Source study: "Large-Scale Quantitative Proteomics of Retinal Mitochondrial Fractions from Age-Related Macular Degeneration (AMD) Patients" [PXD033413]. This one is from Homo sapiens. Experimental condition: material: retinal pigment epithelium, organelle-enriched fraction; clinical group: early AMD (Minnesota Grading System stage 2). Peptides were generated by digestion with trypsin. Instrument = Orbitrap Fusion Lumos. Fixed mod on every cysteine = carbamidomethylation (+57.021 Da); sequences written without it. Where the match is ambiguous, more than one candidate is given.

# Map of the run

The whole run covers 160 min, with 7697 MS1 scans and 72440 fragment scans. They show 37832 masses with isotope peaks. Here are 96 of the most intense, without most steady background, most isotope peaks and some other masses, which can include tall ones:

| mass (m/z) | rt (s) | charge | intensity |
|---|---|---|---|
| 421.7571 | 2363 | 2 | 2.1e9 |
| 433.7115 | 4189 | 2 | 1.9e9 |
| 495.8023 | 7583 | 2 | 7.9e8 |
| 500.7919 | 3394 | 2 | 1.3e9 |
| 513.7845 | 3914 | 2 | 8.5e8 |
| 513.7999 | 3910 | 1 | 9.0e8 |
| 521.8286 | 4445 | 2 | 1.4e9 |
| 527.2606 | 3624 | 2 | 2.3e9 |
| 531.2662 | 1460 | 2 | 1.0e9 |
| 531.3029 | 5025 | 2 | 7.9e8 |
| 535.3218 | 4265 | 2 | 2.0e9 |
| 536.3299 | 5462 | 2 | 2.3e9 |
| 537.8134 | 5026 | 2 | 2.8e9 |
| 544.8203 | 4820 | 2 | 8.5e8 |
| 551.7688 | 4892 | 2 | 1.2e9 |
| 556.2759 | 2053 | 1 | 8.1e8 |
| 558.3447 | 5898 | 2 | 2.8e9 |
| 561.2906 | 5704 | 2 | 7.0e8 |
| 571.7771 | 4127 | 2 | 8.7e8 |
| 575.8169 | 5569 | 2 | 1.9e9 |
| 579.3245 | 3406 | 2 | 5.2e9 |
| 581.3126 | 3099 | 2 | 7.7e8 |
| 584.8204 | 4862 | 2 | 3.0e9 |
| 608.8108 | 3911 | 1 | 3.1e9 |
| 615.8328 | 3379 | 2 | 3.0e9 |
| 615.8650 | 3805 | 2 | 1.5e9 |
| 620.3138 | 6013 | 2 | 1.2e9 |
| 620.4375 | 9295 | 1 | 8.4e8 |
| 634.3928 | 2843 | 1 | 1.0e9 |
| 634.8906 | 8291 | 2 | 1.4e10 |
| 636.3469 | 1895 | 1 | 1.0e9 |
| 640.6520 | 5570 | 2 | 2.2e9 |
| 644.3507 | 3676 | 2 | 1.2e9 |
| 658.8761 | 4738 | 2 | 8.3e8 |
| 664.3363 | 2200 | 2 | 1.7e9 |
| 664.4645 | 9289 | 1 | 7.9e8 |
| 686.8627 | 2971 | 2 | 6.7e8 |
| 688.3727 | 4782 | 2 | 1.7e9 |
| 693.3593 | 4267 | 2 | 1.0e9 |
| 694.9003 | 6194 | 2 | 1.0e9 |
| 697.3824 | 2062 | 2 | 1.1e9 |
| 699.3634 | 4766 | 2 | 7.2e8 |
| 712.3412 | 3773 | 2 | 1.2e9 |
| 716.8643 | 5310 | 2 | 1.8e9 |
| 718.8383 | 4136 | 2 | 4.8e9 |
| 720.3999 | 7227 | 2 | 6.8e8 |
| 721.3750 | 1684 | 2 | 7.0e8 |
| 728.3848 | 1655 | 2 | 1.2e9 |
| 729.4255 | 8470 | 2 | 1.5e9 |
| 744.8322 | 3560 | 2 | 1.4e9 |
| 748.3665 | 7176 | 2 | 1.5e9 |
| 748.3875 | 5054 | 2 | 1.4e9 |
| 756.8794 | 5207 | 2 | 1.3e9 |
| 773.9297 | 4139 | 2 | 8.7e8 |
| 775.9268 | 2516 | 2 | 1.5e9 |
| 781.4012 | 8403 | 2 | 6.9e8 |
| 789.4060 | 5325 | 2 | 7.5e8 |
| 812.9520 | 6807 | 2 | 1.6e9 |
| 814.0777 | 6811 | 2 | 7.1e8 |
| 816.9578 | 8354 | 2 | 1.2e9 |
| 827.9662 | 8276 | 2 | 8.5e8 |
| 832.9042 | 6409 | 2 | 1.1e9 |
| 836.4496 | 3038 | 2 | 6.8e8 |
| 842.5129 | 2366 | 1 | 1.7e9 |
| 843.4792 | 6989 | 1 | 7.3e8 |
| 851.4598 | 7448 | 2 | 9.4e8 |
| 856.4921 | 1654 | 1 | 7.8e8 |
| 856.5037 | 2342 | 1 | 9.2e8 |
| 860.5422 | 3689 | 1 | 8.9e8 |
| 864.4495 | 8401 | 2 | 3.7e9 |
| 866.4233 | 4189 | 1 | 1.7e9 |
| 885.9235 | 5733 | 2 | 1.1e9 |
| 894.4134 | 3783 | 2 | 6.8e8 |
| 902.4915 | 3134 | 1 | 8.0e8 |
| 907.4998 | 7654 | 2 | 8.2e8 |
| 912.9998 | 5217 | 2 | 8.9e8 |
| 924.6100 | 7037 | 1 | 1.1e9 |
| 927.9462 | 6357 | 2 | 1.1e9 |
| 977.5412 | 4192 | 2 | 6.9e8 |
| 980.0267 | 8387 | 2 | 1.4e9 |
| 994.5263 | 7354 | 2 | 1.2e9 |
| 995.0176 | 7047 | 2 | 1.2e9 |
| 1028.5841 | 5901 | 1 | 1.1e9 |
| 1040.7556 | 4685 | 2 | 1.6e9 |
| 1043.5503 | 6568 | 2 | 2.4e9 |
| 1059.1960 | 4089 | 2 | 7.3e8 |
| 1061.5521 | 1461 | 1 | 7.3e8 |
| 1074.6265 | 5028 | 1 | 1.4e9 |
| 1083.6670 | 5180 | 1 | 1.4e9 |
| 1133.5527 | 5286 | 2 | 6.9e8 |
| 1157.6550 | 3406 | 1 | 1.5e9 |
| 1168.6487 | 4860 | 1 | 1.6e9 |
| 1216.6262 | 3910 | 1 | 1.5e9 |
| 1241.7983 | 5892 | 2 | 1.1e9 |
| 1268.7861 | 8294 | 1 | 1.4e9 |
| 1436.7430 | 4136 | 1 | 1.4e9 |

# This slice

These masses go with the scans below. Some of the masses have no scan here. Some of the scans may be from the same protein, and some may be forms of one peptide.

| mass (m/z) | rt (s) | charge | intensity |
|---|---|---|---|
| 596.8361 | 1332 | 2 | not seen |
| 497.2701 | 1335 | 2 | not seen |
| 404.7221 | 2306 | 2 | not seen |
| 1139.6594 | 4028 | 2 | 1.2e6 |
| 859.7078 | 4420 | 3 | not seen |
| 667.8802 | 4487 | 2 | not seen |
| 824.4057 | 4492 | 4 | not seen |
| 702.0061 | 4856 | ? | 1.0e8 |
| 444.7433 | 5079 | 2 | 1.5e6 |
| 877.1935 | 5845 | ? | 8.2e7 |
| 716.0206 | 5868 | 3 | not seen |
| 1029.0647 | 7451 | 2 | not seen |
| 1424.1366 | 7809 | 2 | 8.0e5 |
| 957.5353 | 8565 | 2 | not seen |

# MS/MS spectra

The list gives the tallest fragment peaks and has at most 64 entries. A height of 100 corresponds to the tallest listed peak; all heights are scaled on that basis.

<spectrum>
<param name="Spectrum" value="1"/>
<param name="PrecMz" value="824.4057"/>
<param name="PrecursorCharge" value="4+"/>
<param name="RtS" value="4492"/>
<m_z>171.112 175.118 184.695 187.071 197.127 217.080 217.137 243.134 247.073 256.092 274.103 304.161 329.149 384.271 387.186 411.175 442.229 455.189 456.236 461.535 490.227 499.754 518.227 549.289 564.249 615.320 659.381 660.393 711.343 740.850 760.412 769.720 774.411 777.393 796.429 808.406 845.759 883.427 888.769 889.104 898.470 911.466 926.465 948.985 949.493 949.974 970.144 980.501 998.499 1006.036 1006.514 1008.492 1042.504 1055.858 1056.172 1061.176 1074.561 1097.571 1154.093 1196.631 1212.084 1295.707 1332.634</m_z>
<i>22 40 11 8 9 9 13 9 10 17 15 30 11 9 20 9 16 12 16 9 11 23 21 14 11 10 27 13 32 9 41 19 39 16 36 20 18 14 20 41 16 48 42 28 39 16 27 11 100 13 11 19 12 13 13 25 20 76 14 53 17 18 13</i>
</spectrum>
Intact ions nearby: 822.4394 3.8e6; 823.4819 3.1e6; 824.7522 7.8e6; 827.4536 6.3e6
Top hit: IGTDMLELDCHITKDEQVVVSHDENLKR [0.99]
From: Lysophospholipase D GDPD1 (GDPD1, Q8N9F7)
Peak assignments: 175.118 y1 +R, 659.381 y5, 774.411 y6 +D, 911.466 y7 +H, 456.236 y7^2+, 998.499 y8 +S, 499.754 y8^2+, 1097.571 y9 +V, 549.289 y9^2+, 1196.631 y10 +V, 1295.707 y11 +V, 898.470 y15^2+, 948.985 y16^2+ +T, 769.720 y19^3+ +CHI, 845.759 y21^3+ +LD, 888.769 y22^3+ +E, 926.465 y23^3+ +L, 970.144 y24^3+ +M, 1008.492 y25^3+ +D, 1061.176 y27^3+ +GT, 171.112 b2 +IG, 387.186 b4 +TD, 518.227 b5 +M, 980.501 y8-18, 217.080 int. TD, 243.134 int. LE, 247.073 int. DM, 256.092 int. GTD-18, 274.103 int. GTD, 889.104 y22^3+ iso1, 949.493 y16^2+ iso1

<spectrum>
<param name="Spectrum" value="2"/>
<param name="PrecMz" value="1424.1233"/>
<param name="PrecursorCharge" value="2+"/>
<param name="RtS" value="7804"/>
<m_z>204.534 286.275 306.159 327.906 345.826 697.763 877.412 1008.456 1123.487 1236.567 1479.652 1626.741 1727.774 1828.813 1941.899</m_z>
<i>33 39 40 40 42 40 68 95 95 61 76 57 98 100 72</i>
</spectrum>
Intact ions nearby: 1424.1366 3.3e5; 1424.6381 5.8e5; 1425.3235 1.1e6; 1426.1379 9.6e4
Top hit: EAQNTCAMLTTFNEIDMSNIQEMR [0.90]
From: Dihydrolipoyllysine-residue succinyltransferase component of 2-oxoglutarate dehydrogenase complex, mitochondrial (DLST, P36957)
Peak assignments: 306.159 y2 +MR, 877.412 y7, 1008.456 y8 +M, 1123.487 y9 +D, 1236.567 y10 +I, 1479.652 y12 +NE, 1727.774 y14 +TF, 1828.813 y15 +T, 1941.899 y16 +L

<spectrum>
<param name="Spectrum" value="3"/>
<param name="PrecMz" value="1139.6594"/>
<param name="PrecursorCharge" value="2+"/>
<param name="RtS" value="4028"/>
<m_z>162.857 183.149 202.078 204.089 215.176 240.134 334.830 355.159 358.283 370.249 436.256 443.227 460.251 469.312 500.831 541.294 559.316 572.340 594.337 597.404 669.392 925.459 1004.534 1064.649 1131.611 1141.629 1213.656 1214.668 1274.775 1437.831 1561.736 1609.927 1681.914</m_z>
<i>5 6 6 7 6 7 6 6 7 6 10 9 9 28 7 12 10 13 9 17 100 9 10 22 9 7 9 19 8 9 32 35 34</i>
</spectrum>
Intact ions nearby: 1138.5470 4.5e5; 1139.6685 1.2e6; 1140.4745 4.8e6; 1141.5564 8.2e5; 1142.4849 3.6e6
Top hit: KQLVKPEQLPIYTAPPLQSK [0.90]
From: MICOS complex subunit MIC27 (APOOL, Q6UXV4)
Peak assignments: 572.340 y5, 669.392 y6 +P, 1004.534 y9 +YTA, 559.316 y10^2+ +I, 1214.668 y11 +P, 1681.914 y15, 370.249 b3 +KQL, 469.312 b4 +V, 597.404 b5 +K, 1064.649 b9, 1274.775 b11 +PI, 1437.831 b12 +Y, 1609.927 b14 +TA, 240.134 b2-17, 355.159 int. PEQ, 436.256 int. PPLQ

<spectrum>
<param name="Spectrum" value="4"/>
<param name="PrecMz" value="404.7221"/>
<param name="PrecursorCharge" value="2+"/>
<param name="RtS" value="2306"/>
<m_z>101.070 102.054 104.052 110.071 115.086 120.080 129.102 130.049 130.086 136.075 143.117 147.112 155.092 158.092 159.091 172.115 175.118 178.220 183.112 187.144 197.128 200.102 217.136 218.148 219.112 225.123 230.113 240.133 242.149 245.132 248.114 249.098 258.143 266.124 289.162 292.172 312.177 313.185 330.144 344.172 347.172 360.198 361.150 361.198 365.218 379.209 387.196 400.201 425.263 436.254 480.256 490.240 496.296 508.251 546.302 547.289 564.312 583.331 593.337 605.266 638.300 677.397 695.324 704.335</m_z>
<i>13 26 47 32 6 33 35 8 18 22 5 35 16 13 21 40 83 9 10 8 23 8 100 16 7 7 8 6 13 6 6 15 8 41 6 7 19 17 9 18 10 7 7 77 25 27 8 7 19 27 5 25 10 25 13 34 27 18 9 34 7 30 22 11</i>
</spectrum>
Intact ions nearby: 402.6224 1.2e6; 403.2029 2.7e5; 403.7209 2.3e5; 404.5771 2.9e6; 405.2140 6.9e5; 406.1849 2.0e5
Top hit: MLQAFAK [0.99]
From: Peroxisomal carnitine O-octanoyltransferase (CROT, Q9UKG9)
Peak assignments: 147.112 y1 +K, 218.148 y2 +A, 365.218 y3 +F, 436.254 y4 +A, 564.312 y5 +Q, 677.397 y6 +L, 245.132 b2 +ML, 129.102 y1-18, 130.086 y1-17, 547.289 y5-17, 217.136 a2, 313.185 int. LQA, 347.172 int. QAF, 101.070 immonium Q, 104.052 immonium M, 120.080 immonium F

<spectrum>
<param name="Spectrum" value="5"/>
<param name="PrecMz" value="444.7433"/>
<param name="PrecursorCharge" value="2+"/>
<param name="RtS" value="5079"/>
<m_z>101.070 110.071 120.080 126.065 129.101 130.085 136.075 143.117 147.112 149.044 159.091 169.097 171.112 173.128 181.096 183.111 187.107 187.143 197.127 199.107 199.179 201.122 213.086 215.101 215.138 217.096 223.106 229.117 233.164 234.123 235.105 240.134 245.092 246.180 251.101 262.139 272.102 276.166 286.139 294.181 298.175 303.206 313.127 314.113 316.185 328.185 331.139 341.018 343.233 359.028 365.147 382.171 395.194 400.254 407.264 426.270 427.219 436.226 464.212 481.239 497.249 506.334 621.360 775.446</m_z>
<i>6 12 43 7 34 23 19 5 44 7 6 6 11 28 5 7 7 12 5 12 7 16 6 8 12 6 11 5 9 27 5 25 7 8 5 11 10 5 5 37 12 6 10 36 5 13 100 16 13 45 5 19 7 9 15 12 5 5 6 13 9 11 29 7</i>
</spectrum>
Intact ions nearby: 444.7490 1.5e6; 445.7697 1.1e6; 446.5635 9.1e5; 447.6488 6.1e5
Top hit: unknown

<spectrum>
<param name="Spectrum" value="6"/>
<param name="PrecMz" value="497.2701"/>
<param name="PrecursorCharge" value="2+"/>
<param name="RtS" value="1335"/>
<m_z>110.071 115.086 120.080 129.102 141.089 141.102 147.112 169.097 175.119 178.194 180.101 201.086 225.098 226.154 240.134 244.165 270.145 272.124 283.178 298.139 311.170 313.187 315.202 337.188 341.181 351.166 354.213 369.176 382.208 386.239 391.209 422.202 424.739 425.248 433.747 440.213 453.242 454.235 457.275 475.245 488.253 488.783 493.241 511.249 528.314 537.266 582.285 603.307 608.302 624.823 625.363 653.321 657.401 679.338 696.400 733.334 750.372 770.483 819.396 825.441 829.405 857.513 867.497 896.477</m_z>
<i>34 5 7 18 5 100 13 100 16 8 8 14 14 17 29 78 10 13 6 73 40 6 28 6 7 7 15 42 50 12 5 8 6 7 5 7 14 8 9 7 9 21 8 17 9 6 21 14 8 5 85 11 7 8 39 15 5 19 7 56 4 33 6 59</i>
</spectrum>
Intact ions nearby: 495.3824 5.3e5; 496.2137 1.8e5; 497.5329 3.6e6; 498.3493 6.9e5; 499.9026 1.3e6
Top hit: PAEAPAAAAPK [0.99]
From: Dihydrolipoyllysine-residue succinyltransferase component of 2-oxoglutarate dehydrogenase complex, mitochondrial (DLST, P36957)
Peak assignments: 147.112 y1 +K, 244.165 y2 +P, 315.202 y3 +A, 386.239 y4 +A, 457.275 y5 +A, 528.314 y6 +A, 625.363 y7 +P, 313.187 y7^2+, 696.400 y8 +A, 825.441 y9 +E, 896.477 y10 +A, 169.097 b2 +PA, 298.139 b3 +E, 369.176 b4 +A, 537.266 b6 +PA, 608.302 b7 +A, 679.338 b8 +A, 750.372 b9 +A, 129.102 y1-18, 226.154 y2-18, 351.166 b4-18, 141.102 a2, 270.145 a3, 341.181 a4, 201.086 int. AE, 240.134 int. APA, 272.124 int. AEA, 311.170 int. APAA, 382.208 int. PAAAA

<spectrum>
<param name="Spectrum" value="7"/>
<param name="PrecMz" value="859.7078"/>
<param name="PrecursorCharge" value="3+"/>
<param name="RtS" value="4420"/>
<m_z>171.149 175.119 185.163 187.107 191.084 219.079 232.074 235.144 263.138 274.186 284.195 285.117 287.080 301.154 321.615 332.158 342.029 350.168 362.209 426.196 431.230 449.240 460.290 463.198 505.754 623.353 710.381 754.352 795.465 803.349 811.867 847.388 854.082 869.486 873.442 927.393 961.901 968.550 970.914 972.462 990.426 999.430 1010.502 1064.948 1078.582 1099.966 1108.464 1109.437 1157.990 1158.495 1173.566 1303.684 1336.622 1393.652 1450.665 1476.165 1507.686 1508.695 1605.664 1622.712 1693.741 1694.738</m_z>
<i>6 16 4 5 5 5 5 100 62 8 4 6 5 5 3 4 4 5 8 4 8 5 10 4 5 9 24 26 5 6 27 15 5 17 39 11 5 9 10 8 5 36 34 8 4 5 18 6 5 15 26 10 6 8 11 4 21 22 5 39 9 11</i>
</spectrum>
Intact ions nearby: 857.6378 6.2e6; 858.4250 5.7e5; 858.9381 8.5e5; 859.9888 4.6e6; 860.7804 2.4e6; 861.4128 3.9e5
Top hit: YVVSMGSCAN(deam)GGGYYHYSYSVVR [0.99]
From: NADH dehydrogenase [ubiquinone] iron-sulfur protein 7, mitochondrial (NDUFS7, O75251)
Peak assignments: 175.119 y1 +R, 274.186 y2 +V, 460.290 y4 +SV, 623.353 y5 +Y, 710.381 y6 +S, 873.442 y7 +Y, 1010.502 y8 +H, 505.754 y8^2+, 1173.566 y9 +Y, 1336.622 y10 +Y, 1393.652 y11 +G, 1450.665 y12 +G, 1507.686 y13 +G, 754.352 y13^2+, 1622.712 y14 +N(deam), 811.867 y14^2+, 1693.741 y15 +A, 847.388 y15^2+, 927.393 y16^2+ +C, 970.914 y17^2+ +S, 999.430 y18^2+ +G, 1064.948 y19^2+ +M, 1108.464 y20^2+ +S, 1157.990 y21^2+ +V, 263.138 b2 +YV, 362.209 b3 +V, 449.240 b4 +S, 803.349 y14-17^2+, 961.901 y17-18^2+, 990.426 y18-18^2+, 1099.966 y20-17^2+, 431.230 b4-18, 1109.437 b11-18, 235.144 a2, 187.107 int. VS, 191.084 int. SM-28, 219.079 int. SM, 232.074 int. CA, 332.158 int. YSV-18, 350.168 int. YSV, 1508.695 y13 iso1, 1694.738 y15 iso1

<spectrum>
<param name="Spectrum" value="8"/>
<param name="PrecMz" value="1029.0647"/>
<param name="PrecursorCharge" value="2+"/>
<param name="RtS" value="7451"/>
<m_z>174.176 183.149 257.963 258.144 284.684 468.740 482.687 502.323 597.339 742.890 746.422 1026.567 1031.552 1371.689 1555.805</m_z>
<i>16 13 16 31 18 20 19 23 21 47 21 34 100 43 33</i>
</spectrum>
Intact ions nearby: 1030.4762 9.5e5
Top hit: AREYLIGLDPENLALLEK [0.90]
From: Peroxisomal carnitine O-octanoyltransferase (CROT, Q9UKG9)
Peak assignments: 502.323 y4, 746.422 b6, 1031.552 b9 +GLD, 1371.689 b12 +PEN, 742.890 b13^2+ +L, 1555.805 b14 +A, 258.144 y2-18

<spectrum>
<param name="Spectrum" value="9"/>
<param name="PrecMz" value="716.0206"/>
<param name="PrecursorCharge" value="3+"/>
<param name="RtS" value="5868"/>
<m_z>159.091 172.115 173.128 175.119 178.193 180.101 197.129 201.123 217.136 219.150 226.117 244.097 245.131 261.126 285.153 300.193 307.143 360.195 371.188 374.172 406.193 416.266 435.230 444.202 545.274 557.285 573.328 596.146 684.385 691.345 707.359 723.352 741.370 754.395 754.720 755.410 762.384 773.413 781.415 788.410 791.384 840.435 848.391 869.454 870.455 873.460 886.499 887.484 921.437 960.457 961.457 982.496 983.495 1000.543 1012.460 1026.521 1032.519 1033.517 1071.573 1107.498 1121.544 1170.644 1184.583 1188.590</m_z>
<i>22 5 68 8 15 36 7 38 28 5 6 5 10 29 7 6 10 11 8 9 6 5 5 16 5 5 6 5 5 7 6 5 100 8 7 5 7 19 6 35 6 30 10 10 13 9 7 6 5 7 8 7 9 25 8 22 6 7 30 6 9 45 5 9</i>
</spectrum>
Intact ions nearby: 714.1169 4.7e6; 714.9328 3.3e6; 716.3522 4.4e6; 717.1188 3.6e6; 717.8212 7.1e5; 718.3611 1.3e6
Top hit: no peptide assigned

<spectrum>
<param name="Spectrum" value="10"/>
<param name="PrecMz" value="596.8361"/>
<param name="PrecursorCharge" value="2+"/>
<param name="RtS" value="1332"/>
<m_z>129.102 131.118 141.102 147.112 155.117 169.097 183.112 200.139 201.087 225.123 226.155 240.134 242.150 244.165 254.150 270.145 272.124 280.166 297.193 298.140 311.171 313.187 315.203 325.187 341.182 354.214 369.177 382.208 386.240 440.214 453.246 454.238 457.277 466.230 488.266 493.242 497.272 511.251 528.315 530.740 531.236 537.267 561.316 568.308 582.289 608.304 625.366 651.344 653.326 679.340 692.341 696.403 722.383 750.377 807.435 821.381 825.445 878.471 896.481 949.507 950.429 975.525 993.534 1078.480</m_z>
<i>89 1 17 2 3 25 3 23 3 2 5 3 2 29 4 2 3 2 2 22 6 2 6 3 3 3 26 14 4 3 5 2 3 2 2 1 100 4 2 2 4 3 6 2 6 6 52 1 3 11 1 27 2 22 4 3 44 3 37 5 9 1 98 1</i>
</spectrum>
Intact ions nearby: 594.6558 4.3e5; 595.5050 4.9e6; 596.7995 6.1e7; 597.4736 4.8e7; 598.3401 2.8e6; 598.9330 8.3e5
Compared with scan 6, this peptide measures about 199.13 Da heavier. Recurring here: that scan's y4, y5, y6, y7, y7^2+, y8, y9 and y10. Shifted by that mass: scan 6's b3 to 497.272 (b5 here), b4 to 568.308 (b6 here), b7 to 807.435 (b9 here), b8 to 878.471 (b10 here), b9 to 949.507 (b11 here).
Top hit: AKPAEAPAAAAPK [0.99]
From: Dihydrolipoyllysine-residue succinyltransferase component of 2-oxoglutarate dehydrogenase complex, mitochondrial (DLST, P36957)
Peak assignments: 147.112 y1 +K, 244.165 y2 +P, 315.203 y3 +A, 386.240 y4 +A, 457.277 y5 +A, 528.315 y6 +A, 625.366 y7 +P, 313.187 y7^2+, 696.403 y8 +A, 825.445 y9 +E, 896.481 y10 +A, 993.534 y11 +P, 561.316 y12^2+ +K, 200.139 b2 +AK, 297.193 b3 +P, 497.272 b5 +AE, 568.308 b6 +A, 807.435 b9 +PAA, 878.471 b10 +A, 949.507 b11 +A, 129.102 y1-18, 226.155 y2-18, 975.525 y11-18, 488.266 y11-18^2+, 183.112 b2-17, 280.166 b3-17, 141.102 int. PA-28, 169.097 int. PA, 201.087 int. AE, 240.134 int. APA, 272.124 int. AEA, 298.140 int. PAE, 311.171 int. APAA, 369.177 int. PAEA, 382.208 int. PAAAA, 466.230 int. PAEAP, 537.267 int. PAEAPA

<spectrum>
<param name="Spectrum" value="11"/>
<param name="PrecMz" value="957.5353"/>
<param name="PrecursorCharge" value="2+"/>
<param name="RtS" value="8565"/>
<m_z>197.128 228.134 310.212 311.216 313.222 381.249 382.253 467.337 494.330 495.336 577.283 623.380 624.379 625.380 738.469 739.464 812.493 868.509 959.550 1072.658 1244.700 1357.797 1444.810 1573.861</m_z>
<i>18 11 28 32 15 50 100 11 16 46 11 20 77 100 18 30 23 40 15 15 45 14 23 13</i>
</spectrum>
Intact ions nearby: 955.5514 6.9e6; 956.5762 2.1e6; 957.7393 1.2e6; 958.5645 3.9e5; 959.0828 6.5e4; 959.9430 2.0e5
Top hit: VAGLESLGDLFPNLTVIR [0.90]
From: Insulin-like growth factor 1 receptor (IGF1R, P08069)
Peak assignments: 812.493 y7, 959.550 y8 +F, 1072.658 y9 +L, 1244.700 y11 +GD, 1357.797 y12 +L, 1444.810 y13 +S, 1573.861 y14 +E, 228.134 b3 +VAG

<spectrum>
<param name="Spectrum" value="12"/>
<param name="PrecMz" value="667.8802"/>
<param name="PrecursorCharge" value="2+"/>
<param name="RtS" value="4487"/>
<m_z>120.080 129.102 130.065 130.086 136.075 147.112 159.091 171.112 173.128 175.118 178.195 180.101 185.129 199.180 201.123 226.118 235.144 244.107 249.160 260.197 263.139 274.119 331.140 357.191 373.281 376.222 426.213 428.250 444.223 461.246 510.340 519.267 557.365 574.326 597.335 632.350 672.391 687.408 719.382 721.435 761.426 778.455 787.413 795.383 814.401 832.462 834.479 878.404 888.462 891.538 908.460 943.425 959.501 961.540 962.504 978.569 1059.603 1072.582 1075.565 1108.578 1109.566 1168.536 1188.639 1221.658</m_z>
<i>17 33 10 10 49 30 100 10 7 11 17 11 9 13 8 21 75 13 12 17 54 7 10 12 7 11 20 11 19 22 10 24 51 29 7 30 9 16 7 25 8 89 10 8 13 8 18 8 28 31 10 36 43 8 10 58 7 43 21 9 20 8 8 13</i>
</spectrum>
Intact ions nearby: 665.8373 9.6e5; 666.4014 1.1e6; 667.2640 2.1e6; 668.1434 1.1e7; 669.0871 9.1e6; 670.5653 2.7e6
Top hit: LGWSIGPNHLIK [0.99]
From: Kynurenine--oxoglutarate transaminase 3 (KYAT3, Q6YP21)
Peak assignments: 147.112 y1 +K, 260.197 y2 +I, 373.281 y3 +L, 510.340 y4 +H, 721.435 y6 +PN, 778.455 y7 +G, 891.538 y8 +I, 978.569 y9 +S, 171.112 b2 +LG, 357.191 b3 +W, 444.223 b4 +S, 1075.565 b10, 1188.639 b11 +I, 129.102 y1-18, 130.086 y1-17, 761.426 y7-17, 961.540 y9-17, 426.213 b4-18, 331.140 int. GWS, 159.091 immonium W
Likely also present: VYLATDDPSLLK (2+, m/z 667.86): 263.139 b2, 376.222 b3, 557.365 y5, 672.391 y6, 787.413 y7, 888.462 y8, 959.501 y9, 1072.582 y10

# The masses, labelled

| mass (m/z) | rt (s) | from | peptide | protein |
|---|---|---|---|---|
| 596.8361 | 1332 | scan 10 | AKPAEAPAAAAPK | DLST |
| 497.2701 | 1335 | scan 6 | PAEAPAAAAPK | DLST |
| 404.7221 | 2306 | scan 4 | MLQAFAK | CROT |
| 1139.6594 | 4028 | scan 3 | KQLVKPEQLPIYTAPPLQSK | APOOL |
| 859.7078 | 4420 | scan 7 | YVVSMGSCAN(deam)GGGYYHYSYSVVR | NDUFS7 |
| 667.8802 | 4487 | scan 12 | LGWSIGPNHLIK | KYAT3 |
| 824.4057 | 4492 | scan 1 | IGTDMLELDCHITKDEQVVVSHDENLKR | GDPD1 |
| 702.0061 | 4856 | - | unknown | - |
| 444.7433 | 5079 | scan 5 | unknown | - |
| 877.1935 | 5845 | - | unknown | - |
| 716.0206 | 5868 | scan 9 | unknown | - |
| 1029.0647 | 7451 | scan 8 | AREYLIGLDPENLALLEK | CROT |
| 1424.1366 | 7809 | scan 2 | EAQNTCAMLTTFNEIDMSNIQEMR | DLST |
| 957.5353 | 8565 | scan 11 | VAGLESLGDLFPNLTVIR | IGF1R |

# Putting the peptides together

- Scans 2, 6 and 10: 3 peptides of Dihydrolipoyllysine-residue succinyltransferase component of 2-oxoglutarate dehydrogenase complex, mitochondrial (DLST, P36957). These scans cover residues 153-165 and 240-263 of its 453 residues.
- Scans 4 and 8: 2 peptides of Peroxisomal carnitine O-octanoyltransferase (CROT, Q9UKG9). These scans cover residues 251-268 and 483-489 of its 612 residues.